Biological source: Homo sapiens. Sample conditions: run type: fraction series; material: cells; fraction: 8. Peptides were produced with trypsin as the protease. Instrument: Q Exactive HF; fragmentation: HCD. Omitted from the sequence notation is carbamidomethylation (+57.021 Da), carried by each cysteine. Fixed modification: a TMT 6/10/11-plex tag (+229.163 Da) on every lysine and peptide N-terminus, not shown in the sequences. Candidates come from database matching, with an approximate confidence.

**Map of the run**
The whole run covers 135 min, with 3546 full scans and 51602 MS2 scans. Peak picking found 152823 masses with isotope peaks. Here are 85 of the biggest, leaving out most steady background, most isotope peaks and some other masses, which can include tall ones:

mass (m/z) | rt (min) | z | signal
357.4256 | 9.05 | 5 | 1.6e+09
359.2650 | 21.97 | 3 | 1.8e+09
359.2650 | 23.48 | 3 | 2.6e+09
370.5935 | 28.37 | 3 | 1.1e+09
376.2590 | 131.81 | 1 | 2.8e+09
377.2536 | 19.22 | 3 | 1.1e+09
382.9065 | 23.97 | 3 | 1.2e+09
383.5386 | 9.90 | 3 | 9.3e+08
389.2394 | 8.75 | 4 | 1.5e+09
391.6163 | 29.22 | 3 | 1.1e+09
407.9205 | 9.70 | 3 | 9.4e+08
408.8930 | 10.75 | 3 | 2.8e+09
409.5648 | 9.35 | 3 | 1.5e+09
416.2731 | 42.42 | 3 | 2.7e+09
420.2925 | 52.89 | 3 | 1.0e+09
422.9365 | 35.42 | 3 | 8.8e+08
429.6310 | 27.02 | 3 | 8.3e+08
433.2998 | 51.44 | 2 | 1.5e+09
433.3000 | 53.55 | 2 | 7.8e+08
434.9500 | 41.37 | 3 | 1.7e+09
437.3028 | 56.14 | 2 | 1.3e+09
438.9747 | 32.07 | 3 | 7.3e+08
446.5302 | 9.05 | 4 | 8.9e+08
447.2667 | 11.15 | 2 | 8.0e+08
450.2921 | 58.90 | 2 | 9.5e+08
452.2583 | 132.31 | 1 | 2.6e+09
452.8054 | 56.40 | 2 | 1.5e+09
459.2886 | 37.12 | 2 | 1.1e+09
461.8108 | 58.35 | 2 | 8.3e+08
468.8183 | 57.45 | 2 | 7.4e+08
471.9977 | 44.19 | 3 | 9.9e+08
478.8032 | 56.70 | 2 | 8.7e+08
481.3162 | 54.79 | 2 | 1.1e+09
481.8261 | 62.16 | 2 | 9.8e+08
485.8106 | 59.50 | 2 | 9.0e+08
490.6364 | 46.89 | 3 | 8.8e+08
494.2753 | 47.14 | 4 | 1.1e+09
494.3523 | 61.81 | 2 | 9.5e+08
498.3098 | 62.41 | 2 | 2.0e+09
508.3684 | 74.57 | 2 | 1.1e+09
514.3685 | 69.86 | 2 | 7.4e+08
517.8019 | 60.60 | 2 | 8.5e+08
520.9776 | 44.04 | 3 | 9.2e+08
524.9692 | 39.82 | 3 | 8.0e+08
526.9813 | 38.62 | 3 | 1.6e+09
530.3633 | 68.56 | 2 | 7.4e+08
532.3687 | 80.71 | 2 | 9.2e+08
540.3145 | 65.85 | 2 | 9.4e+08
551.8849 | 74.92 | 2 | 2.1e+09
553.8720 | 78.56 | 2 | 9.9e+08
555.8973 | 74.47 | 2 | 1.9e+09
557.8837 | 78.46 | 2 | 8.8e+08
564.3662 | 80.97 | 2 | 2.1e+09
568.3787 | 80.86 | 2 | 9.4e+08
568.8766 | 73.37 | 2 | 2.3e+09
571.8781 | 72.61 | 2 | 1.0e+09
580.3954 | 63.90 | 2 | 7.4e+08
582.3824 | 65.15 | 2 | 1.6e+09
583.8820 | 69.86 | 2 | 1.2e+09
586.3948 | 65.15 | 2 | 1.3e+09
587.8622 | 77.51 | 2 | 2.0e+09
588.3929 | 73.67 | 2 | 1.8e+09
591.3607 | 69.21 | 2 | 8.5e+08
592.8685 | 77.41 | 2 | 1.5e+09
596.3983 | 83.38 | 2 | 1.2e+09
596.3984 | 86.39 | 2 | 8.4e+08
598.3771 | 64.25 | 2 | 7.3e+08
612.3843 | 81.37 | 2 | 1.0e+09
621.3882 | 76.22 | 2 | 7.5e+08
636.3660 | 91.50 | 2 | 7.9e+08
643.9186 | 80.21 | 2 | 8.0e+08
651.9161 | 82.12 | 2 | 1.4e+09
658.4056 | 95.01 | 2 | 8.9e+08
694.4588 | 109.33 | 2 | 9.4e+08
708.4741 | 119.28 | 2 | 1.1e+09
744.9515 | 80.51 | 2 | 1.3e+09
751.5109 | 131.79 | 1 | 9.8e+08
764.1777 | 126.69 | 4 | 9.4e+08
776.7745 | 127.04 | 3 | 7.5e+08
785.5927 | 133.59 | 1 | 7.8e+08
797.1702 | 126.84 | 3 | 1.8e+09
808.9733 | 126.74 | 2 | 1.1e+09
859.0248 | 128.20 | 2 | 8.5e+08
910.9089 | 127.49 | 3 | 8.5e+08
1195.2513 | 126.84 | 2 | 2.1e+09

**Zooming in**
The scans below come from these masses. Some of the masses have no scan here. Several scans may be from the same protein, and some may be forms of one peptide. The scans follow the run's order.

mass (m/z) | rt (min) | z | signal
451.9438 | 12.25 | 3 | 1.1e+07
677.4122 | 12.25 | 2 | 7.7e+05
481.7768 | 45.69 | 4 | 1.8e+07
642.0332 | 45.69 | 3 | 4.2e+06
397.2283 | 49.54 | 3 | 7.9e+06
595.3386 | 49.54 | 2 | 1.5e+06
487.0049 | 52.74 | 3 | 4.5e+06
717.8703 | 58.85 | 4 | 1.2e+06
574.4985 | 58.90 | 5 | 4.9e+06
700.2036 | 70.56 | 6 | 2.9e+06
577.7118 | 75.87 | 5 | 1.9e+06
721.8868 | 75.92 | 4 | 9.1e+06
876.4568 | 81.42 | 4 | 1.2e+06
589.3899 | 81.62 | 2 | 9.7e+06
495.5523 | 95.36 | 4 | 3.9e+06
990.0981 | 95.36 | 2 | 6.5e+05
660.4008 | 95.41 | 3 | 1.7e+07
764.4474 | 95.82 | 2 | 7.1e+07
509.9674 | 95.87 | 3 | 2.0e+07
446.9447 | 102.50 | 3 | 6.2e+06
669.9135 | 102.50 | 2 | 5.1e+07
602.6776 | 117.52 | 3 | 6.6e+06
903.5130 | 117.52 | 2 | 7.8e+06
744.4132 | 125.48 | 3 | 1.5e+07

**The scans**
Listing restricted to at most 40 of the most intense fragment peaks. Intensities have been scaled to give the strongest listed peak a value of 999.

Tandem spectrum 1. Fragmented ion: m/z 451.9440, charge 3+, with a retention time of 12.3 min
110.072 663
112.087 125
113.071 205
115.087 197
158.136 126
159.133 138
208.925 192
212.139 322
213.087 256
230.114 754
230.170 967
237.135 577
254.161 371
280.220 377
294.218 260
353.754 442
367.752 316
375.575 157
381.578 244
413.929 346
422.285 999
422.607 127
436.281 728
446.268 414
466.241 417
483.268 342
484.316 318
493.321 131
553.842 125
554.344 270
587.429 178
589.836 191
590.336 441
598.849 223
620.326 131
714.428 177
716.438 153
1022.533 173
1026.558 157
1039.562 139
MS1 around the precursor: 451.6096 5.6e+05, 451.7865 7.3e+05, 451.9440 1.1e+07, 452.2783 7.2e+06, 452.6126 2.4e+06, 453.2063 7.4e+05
Explained peaks: y2+ at 230.114; y4+ at 483.268; y5+ at 620.326; b1+ at 587.429; b1++ at 294.218; b2++ at 367.752; b3++ at 436.281; y2-NH3+ at 213.087; y4-NH3+ at 466.241; b5-NH3++ at 554.344; prec-NH3+++ at 446.268; imm(H) at 110.072; imm(R-NH3) at 112.087; whole tag at 230.170
Candidates:
1) KFHPRPN, probability 90%
Source protein: Filamin-C (FLNC, Q14315)

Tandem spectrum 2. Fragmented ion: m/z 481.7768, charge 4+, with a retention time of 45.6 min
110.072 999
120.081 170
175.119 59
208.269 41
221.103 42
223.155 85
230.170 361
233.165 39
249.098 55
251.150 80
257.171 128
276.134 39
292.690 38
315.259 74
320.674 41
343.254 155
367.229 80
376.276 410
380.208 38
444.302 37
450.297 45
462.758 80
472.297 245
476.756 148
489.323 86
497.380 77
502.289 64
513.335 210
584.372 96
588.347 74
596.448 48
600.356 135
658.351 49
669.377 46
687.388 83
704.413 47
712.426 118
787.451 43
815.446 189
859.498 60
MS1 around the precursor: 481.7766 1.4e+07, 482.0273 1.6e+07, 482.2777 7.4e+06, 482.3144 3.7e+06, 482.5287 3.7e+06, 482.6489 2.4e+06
Explained peaks: y1+ at 376.276; y2+ at 513.335; y2++ at 257.171; y3+ at 584.372; y3++ at 292.690; y4+ at 712.426; y5+ at 859.498; b1+ at 343.254; b2+ at 472.297; b3+ at 600.356; b4+ at 687.388; b5+ at 815.446; b6++ at 476.756; b4-H2O+ at 669.377; a1+ at 315.259; a2+ at 444.302; a5+ at 787.451; int HL-CO at 223.155; int HL at 251.150; int FQ at 276.134; imm(H) at 110.072; imm(F) at 120.081; whole tag at 230.170
Candidates:
1) IEQSQHLFQAHK, probability 99%
Source protein: Arfaptin-1 (ARFIP1, P53367)

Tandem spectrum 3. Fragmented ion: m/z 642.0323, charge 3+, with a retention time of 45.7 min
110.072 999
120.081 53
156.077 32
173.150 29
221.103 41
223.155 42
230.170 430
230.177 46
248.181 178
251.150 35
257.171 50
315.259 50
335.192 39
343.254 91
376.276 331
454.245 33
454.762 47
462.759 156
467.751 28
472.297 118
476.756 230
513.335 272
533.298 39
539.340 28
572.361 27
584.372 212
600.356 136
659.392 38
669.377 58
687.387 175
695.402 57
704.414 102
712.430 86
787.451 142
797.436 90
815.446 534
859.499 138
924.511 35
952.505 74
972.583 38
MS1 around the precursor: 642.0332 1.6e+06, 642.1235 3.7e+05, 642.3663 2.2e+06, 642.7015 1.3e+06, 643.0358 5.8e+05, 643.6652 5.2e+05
The same neutral mass as scan 2, in a different charge state and at about the same time. Recurring here: scan 2's b5+, b6++, y1+, y2+, y2++, y3+, y4+ and y5+.
Explained peaks: y1+ at 376.276; y2+ at 513.335; y2++ at 257.171; y3+ at 584.372; y4+ at 712.430; y5+ at 859.499; y6+ at 972.583; b1+ at 343.254; b2+ at 472.297; b3+ at 600.356; b4+ at 687.387; b5+ at 815.446; b6+ at 952.505; b6++ at 476.756; b7++ at 533.298; y4-NH3+ at 695.402; b4-H2O+ at 669.377; b5-H2O+ at 797.436; b6-H2O++ at 467.751; a1+ at 315.259; a3+ at 572.361; a4+ at 659.392; a5+ at 787.451; a6+ at 924.511; int HL-CO at 223.155; int HL at 251.150; imm(H) at 110.072; imm(F) at 120.081; whole tag at 230.170
Candidates:
1) IEQSQHLFQAHK, probability 99%
Source protein: Arfaptin-1 (ARFIP1, P53367)

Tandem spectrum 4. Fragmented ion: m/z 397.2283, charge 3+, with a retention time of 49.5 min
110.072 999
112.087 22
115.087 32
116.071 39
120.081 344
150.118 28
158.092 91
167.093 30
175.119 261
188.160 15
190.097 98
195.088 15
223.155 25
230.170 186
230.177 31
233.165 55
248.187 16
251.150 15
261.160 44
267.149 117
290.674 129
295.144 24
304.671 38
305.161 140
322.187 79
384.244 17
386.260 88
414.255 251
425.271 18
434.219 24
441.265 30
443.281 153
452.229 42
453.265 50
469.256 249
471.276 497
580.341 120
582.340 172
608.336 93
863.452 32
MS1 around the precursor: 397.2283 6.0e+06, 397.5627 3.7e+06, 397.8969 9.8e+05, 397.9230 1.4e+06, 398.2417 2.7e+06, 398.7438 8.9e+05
Explained peaks: y1+ at 175.119; y2+ at 322.187; y3+ at 469.256; y4+ at 582.340; y7+ at 863.452; b2+ at 414.255; b3+ at 471.276; b4+ at 608.336; b4++ at 304.671; y1-NH3+ at 158.092; y2-NH3+ at 305.161; y3-NH3+ at 452.229; b3-H2O+ at 453.265; a2+ at 386.260; a3+ at 443.281; a4+ at 580.341; int GH-CO at 167.093; int GH at 195.088; int HL-CO at 223.155; int LF-CO at 233.165; int HL at 251.150; int LF at 261.160; int FF-CO at 267.149; int FF at 295.144; imm(H) at 110.072; imm(R-NH3) at 112.087; imm(F) at 120.081; whole tag at 230.170
Candidates:
1) PSGHLFFR, probability 99%
Source protein: BRO1 domain-containing protein BROX (BROX, Q5VW32)

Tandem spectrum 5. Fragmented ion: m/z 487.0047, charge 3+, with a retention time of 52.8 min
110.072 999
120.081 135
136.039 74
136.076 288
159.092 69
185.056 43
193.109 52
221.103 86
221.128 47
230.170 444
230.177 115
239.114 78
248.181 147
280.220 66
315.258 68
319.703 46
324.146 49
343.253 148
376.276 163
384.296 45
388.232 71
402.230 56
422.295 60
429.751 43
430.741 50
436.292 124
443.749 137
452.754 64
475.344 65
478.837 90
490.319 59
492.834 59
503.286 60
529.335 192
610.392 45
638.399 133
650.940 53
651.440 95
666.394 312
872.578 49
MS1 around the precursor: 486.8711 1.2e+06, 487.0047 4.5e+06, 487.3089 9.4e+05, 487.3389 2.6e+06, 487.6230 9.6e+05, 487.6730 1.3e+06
Explained peaks: y1+ at 376.276; y2+ at 475.344; y6+ at 872.578; b4++ at 436.292; b5++ at 492.834; whole tag at 230.170
Candidates:
1) KLGNLVK, probability 85%
Source protein: BRO1 domain-containing protein BROX (BROX, Q5VW32)

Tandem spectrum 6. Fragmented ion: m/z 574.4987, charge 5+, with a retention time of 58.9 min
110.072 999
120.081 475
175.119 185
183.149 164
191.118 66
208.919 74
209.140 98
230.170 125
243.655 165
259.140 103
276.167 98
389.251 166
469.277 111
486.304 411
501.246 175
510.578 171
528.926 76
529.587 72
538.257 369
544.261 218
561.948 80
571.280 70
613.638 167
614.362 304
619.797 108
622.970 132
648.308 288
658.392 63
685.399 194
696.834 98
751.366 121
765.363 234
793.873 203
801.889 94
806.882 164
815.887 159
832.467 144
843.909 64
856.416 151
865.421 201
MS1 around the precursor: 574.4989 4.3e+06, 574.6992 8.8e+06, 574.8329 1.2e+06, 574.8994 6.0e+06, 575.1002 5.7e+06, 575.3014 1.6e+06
Explained peaks: y1+ at 175.119; y2+ at 276.167; y3+ at 389.251; y4+ at 486.304; y4++ at 243.655; y6+ at 614.362; y7+ at 685.399; y8+ at 832.467; b8++ at 619.797; b9++ at 648.308; b10++ at 696.834; b11++ at 765.363; b11+++ at 510.578; b12++ at 815.887; b12+++ at 544.261; b13++ at 865.421; b14+++ at 622.970; y2-NH3+ at 259.140; y4-NH3+ at 469.277; b12-H2O++ at 806.882; b13-H2O++ at 856.416; imm(H) at 110.072; imm(F) at 120.081; whole tag at 230.170
Candidates:
1) CTYRPAMEGPHTVHVAFAGAPITR, probability 99%
Source protein: Filamin-C (FLNC, Q14315)

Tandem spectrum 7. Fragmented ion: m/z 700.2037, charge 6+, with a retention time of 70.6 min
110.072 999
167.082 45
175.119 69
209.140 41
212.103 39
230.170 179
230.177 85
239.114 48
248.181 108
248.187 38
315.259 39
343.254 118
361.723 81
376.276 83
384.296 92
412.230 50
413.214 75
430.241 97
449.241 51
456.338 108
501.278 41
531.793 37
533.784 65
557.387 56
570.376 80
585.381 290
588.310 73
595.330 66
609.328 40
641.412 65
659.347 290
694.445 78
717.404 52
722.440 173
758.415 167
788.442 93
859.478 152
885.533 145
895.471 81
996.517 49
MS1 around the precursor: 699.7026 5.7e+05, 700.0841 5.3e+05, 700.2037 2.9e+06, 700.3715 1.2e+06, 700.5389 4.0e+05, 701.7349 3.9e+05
Explained peaks: y1+ at 175.119; y4+ at 430.241; y5+ at 501.278; y6+ at 588.310; y7+ at 659.347; y8+ at 758.415; y9+ at 895.471; y10+ at 996.517; b1+ at 343.254; b2+ at 456.338; b3+ at 585.381; b4+ at 722.440; b4++ at 361.723; b9++ at 609.328; b10+++ at 449.241; y4-H2O+ at 412.230; y4-NH3+ at 413.214; b8-H2O++ at 531.793; a1+ at 315.259; a3+ at 557.387; a4+ at 694.445; int TH at 239.114; imm(H) at 110.072; whole tag at 230.170
Candidates:
1) LIEHPSSSHQMLSEIRPQAIEQVQTQTHVASAPASR via the M+3 peak, probability 85%
Source protein: AT-rich interactive domain-containing protein 2 (ARID2, Q68CP9)

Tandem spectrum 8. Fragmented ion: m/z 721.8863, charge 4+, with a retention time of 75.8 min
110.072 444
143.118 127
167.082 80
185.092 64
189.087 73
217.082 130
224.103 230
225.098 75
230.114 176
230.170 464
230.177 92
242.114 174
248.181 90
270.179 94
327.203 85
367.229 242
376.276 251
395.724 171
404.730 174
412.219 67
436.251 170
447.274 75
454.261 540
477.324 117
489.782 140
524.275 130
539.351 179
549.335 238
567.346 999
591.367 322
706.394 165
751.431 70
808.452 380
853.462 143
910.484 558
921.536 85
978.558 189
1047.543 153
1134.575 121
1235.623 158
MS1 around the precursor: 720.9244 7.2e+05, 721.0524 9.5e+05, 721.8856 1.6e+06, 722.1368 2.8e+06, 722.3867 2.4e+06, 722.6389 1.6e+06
Explained peaks: y1+ at 376.276; y2+ at 477.324; y3+ at 591.367; y4+ at 706.394; y5+ at 853.462; y6+ at 910.484; y7+ at 1047.543; y7++ at 524.275; y8+ at 1134.575; y9+ at 1235.623; b1+ at 367.229; b2+ at 454.261; b3+ at 567.346; b5+ at 751.431; b6+ at 808.452; b6++ at 404.730; b7+ at 921.536; b8+ at 978.558; b8++ at 489.782; b2-H2O+ at 436.251; b3-H2O+ at 549.335; b6-H2O++ at 395.724; a3+ at 539.351; int PS-H2O at 167.082; int PS at 185.092; int TS at 189.087; int SE at 217.082; int PSG-H2O at 224.103; int SH at 225.098; int TQ at 230.114; int PSG at 242.114; int PSGLG at 412.219; imm(H) at 110.072; whole tag at 230.170
Candidates:
1) HSLPSGLGLSETQITSHGFDNTK, probability 99%
Source protein: Arfaptin-1 (ARFIP1, P53367)

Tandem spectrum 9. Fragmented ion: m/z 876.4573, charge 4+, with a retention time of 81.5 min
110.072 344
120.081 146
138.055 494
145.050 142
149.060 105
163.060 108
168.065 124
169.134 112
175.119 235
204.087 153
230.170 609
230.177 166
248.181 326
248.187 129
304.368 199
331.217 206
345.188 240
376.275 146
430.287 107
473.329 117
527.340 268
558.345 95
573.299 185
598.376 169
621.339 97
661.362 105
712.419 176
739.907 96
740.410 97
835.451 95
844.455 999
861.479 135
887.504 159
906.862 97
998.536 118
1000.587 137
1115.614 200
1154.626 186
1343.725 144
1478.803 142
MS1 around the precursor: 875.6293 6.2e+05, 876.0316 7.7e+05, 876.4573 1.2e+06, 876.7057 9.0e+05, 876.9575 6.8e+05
Explained peaks: y1+ at 175.119; y6+ at 661.362; y8+ at 861.479; y9+ at 998.536; y11+ at 1154.626; y14+ at 1478.803; y14++ at 739.907; b1+ at 331.217; b3+ at 527.340; b4+ at 598.376; b5+ at 712.419; y5-NH3+ at 573.299; y8-NH3+ at 844.455; imm(H) at 110.072; imm(F) at 120.081; whole tag at 230.170; y14++ isotope at 740.410
Candidates:
1) TPVANQSSNLTATQM[+15.9949]SFPVQGVHTVAQTVSR via the M+1 peak, probability 90%
Source protein: AT-rich interactive domain-containing protein 2 (ARID2, Q68CP9)

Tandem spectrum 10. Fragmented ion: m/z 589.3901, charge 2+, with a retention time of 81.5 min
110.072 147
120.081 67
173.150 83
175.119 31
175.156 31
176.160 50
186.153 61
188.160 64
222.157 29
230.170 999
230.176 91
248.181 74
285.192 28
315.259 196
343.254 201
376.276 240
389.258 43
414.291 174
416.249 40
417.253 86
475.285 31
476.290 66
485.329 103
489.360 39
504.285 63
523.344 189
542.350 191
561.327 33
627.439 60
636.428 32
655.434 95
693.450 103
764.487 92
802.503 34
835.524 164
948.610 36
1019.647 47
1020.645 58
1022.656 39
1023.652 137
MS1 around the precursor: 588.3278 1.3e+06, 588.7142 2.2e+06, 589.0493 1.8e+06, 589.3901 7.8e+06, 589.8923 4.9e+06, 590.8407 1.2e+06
Explained peaks: y1+ at 376.276; y2+ at 523.344; y3+ at 636.428; y4+ at 693.450; y5+ at 764.487; y6+ at 835.524; b1+ at 343.254; b2+ at 414.291; b3+ at 485.329; b4+ at 542.350; b5+ at 655.434; b6+ at 802.503; a1+ at 315.259; a5+ at 627.439; imm(F) at 120.081; whole tag at 230.170
Candidates:
1) IAAGIFK, probability 99%
Source protein: BRO1 domain-containing protein BROX (BROX, Q5VW32)

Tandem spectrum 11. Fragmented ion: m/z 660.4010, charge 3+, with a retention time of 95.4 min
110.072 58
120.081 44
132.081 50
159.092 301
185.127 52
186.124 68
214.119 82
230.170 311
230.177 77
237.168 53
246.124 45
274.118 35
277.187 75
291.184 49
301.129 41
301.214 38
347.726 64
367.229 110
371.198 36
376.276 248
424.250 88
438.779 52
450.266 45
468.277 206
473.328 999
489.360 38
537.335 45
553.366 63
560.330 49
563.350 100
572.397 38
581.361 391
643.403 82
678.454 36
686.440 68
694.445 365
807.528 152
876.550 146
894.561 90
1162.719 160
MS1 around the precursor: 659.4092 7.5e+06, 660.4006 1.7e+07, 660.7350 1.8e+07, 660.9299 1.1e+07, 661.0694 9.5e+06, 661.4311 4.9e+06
Explained peaks: y1+ at 376.276; y2+ at 473.328; y2++ at 237.168; y3+ at 572.397; y4+ at 686.440; b1+ at 367.229; b2+ at 468.277; b3+ at 581.361; b3++ at 291.184; b4+ at 694.445; b4++ at 347.726; b5+ at 807.528; b6+ at 894.561; b2-H2O+ at 450.266; b3-H2O+ at 563.350; b6-H2O+ at 876.550; b6-H2O++ at 438.779; b8-H2O++ at 560.330; a3+ at 553.366; int VN-CO at 186.124; int VN at 214.119; int SW-CO at 246.124; int SW at 274.118; int WGG at 301.129; imm(H) at 110.072; imm(W) at 159.092; whole tag at 230.170
Candidates:
1) HTIIISWGGVNVPK, probability 99%
Source protein: Filamin-C (FLNC, Q14315)

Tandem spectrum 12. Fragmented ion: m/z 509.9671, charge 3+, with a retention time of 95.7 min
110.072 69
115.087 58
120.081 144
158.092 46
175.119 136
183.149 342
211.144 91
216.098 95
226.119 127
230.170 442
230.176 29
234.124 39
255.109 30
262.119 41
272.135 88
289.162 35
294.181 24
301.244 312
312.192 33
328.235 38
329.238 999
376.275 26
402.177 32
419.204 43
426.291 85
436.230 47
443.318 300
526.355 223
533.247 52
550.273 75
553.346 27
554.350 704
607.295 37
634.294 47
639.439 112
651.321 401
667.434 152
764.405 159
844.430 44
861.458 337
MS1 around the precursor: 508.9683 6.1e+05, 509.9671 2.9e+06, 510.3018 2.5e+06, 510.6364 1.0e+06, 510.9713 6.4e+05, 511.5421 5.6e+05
Explained peaks: y1+ at 175.119; y2+ at 289.162; y3+ at 436.230; y4+ at 550.273; y5+ at 651.321; y6+ at 764.405; y7+ at 861.458; b1+ at 329.238; b2+ at 426.291; b3+ at 554.350; b4+ at 667.434; y1-NH3+ at 158.092; y2-NH3+ at 272.135; y3-NH3+ at 419.204; y4-NH3+ at 533.247; y5-NH3+ at 634.294; y7-NH3+ at 844.430; a1+ at 301.244; a3+ at 526.355; a4+ at 639.439; int LP-CO at 183.149; int LP at 211.144; int TN at 216.098; int PQ at 226.119; int NF-CO at 234.124; int NF at 262.119; int PIT-H2O at 294.181; int PIT at 312.192; imm(F) at 120.081; whole tag at 230.170
Candidates:
1) VPQLPITNFNR, probability 99%
Source protein: Filamin-C (FLNC, Q14315)

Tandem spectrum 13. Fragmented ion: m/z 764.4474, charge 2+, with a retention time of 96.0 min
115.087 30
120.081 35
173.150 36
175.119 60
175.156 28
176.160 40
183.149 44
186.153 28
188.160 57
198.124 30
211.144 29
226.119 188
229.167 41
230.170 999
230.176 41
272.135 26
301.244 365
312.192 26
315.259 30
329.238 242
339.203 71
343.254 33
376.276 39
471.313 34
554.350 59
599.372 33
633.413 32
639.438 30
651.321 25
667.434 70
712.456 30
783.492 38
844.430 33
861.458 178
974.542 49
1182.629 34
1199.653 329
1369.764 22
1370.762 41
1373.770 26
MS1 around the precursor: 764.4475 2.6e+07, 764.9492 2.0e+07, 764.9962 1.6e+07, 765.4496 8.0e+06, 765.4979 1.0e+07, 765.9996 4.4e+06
The same neutral mass as scan 12, in a different charge state and at about the same time. The peaks in common include that scan's b1+, b3+, b4+, y1+, y5+ and y7+.
Explained peaks: y1+ at 175.119; y5+ at 651.321; y7+ at 861.458; y8+ at 974.542; y10+ at 1199.653; b1+ at 329.238; b3+ at 554.350; b4+ at 667.434; y2-NH3+ at 272.135; y7-NH3+ at 844.430; y10-NH3+ at 1182.629; a1+ at 301.244; a4+ at 639.438; int LP-CO at 183.149; int PQ-CO at 198.124; int LP at 211.144; int PQ at 226.119; int PIT at 312.192; int PQL at 339.203; imm(F) at 120.081; whole tag at 230.170
Candidates:
1) VPQLPITNFNR, probability 99%
Source protein: Filamin-C (FLNC, Q14315)

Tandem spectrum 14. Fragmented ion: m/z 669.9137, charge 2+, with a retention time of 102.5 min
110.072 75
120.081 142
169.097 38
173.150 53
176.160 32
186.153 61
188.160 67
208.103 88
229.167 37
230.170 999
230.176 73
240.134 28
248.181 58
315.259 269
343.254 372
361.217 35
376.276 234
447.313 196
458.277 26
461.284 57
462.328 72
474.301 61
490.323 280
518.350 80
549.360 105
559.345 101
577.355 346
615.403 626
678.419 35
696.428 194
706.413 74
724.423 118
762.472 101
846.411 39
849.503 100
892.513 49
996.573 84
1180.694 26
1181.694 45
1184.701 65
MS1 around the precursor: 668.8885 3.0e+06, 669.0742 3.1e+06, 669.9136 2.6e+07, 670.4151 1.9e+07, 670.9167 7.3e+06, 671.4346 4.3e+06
Explained peaks: y1+ at 376.276; y2+ at 447.313; y3+ at 518.350; y4+ at 615.403; y5+ at 762.472; y6+ at 849.503; y7+ at 996.573; b1+ at 343.254; b2+ at 490.323; b3+ at 577.355; b4+ at 724.423; b6+ at 892.513; b3-H2O+ at 559.345; b4-H2O+ at 706.413; a1+ at 315.259; a2+ at 462.328; a3+ at 549.360; a4+ at 696.428; int PA at 169.097; int PAA at 240.134; imm(F) at 120.081; whole tag at 230.170
Candidates:
1) LFSFPAAK, probability 99%
Source protein: Inverted formin-2 (INF2, Q27J81)

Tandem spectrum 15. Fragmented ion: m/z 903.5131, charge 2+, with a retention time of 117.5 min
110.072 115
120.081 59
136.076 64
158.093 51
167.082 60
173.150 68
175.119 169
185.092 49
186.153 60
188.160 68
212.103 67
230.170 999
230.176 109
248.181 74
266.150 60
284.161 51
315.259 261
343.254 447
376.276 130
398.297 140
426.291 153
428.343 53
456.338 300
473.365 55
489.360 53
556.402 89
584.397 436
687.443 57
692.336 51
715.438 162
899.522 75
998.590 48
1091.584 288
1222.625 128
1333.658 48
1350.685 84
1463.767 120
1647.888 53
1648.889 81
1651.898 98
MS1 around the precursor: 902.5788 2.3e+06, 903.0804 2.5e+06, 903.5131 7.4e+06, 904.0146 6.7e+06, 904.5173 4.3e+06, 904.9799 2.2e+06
Explained peaks: y1+ at 175.119; y10+ at 1091.584; y11+ at 1222.625; y12+ at 1350.685; y13+ at 1463.767; b1+ at 343.254; b2+ at 456.338; b3+ at 584.397; b4+ at 715.438; b6+ at 899.522; b7+ at 998.590; y1-NH3+ at 158.093; y6-NH3+ at 692.336; y12-NH3+ at 1333.658; a1+ at 315.259; a2+ at 428.343; a3+ at 556.402; a4+ at 687.443; int PS-H2O at 167.082; int PS at 185.092; int PSV-H2O at 266.150; int PSV at 284.161; imm(Y) at 136.076; whole tag at 230.170
Candidates:
1) LLQMPSVVNYSGLR, probability 99%
Source protein: Inverted formin-2 (INF2, Q27J81)

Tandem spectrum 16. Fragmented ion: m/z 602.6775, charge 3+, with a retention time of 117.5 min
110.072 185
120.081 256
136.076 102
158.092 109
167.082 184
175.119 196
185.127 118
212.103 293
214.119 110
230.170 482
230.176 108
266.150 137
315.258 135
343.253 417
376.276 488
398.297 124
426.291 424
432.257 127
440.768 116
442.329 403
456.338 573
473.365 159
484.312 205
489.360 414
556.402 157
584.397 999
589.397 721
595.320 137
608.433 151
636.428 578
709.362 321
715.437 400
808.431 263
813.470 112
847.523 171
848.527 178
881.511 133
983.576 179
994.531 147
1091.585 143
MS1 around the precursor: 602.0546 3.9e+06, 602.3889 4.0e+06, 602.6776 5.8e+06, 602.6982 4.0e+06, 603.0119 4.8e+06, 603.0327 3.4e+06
Same neutral mass as scan 15, at another charge and at about the same time. The peaks in common include scan 15's b1+, b2+, b3+, b4+, y1+ and y10+.
Explained peaks: y1+ at 175.119; y4+ at 432.257; y5+ at 595.320; y6+ at 709.362; y7+ at 808.431; y9+ at 994.531; y10+ at 1091.585; b1+ at 343.253; b2+ at 456.338; b3+ at 584.397; b4+ at 715.437; y1-NH3+ at 158.092; b6-H2O+ at 881.511; a1+ at 315.258; a3+ at 556.402; int VN at 214.119; imm(Y) at 136.076; whole tag at 230.170
Candidates:
1) LLQMPSVVNYSGLR, probability 99%
Source protein: Inverted formin-2 (INF2, Q27J81)

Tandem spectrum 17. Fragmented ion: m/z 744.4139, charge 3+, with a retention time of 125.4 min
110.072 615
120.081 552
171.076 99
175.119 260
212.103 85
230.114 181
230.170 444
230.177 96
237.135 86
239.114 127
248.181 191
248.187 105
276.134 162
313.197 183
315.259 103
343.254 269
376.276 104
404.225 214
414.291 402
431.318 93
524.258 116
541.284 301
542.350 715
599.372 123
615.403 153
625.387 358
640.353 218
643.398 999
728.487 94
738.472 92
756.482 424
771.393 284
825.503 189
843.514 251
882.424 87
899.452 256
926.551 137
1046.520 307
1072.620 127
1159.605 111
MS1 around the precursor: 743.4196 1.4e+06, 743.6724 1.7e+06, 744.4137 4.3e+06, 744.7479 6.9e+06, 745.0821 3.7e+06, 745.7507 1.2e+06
Explained peaks: y1+ at 175.119; y3+ at 404.225; y4+ at 541.284; y5+ at 640.353; y6+ at 771.393; y7+ at 899.452; y8+ at 1046.520; y9+ at 1159.605; b1+ at 343.254; b2+ at 414.291; b3+ at 542.350; b4+ at 643.398; b5+ at 756.482; b6+ at 843.514; b8+ at 1072.620; y4-NH3+ at 524.258; y7-NH3+ at 882.424; b4-H2O+ at 625.387; b5-H2O+ at 738.472; b6-H2O+ at 825.503; b7-H2O+ at 926.551; a1+ at 315.259; a4+ at 615.403; a5+ at 728.487; int QT-H2O at 212.103; int QT at 230.114; int VH at 237.135; int HT at 239.114; int FQ at 276.134; imm(H) at 110.072; imm(F) at 120.081; whole tag at 230.170
Candidates:
1) LAQTLSTQLFQMVHTQR, probability 99%
Source protein: Arfaptin-1 (ARFIP1, P53367)

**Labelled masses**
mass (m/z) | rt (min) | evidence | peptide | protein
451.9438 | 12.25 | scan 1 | KFHPRPN | FLNC
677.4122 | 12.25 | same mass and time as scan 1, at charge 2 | KFHPRPN | FLNC
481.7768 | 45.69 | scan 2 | IEQSQHLFQAHK | ARFIP1
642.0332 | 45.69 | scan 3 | IEQSQHLFQAHK | ARFIP1
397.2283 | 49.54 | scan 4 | PSGHLFFR | BROX
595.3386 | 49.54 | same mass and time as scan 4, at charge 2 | PSGHLFFR | BROX
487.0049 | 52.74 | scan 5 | KLGNLVK | BROX
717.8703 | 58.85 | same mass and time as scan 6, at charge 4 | CTYRPAMEGPHTVHVAFAGAPITR | FLNC
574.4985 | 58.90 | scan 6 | CTYRPAMEGPHTVHVAFAGAPITR | FLNC
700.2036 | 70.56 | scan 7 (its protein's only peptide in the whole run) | LIEHPSSSHQMLSEIRPQAIEQVQTQTHVASAPASR via the M+3 peak | ARID2 (rests on one peptide)
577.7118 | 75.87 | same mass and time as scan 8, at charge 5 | HSLPSGLGLSETQITSHGFDNTK | ARFIP1
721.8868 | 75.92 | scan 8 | HSLPSGLGLSETQITSHGFDNTK | ARFIP1
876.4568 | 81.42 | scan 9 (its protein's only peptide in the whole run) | TPVANQSSNLTATQM[+15.9949]SFPVQGVHTVAQTVSR via the M+1 peak | ARID2 (rests on one peptide)
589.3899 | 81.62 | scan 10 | IAAGIFK | BROX
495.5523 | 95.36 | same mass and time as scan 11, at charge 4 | HTIIISWGGVNVPK | FLNC
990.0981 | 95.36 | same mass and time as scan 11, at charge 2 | HTIIISWGGVNVPK | FLNC
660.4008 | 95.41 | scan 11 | HTIIISWGGVNVPK | FLNC
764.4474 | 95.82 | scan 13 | VPQLPITNFNR | FLNC
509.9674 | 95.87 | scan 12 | VPQLPITNFNR | FLNC
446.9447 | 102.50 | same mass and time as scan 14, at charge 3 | LFSFPAAK | INF2
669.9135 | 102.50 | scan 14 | LFSFPAAK | INF2
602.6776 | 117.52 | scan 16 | LLQMPSVVNYSGLR | INF2
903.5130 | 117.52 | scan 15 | LLQMPSVVNYSGLR | INF2
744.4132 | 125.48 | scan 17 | LAQTLSTQLFQMVHTQR | ARFIP1

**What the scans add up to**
- Scans 1, 6, 11, 12 and 13: 4 peptides of Filamin-C (FLNC, Q14315). These scans cover residues 85-91, 173-183, 438-461 and 738-751 of its 2725 residues.
- Scans 2, 3, 8 and 17: 3 peptides of Arfaptin-1 (ARFIP1, P53367). These scans cover residues 35-57, 178-194 and 290-301 of its 373 residues.
- Scans 4, 5 and 10: 3 peptides of BRO1 domain-containing protein BROX (BROX, Q5VW32). These scans cover residues 149-155 and 303-317 of its 411 residues.
- Scans 7 and 9: 2 peptides of AT-rich interactive domain-containing protein 2 (ARID2, Q68CP9). These scans cover residues 467-502 and 653-683 of its 1835 residues.
- Scans 14, 15 and 16: 2 peptides of Inverted formin-2 (INF2, Q27J81). These scans cover residues 41-54 and 605-612 of its 1249 residues.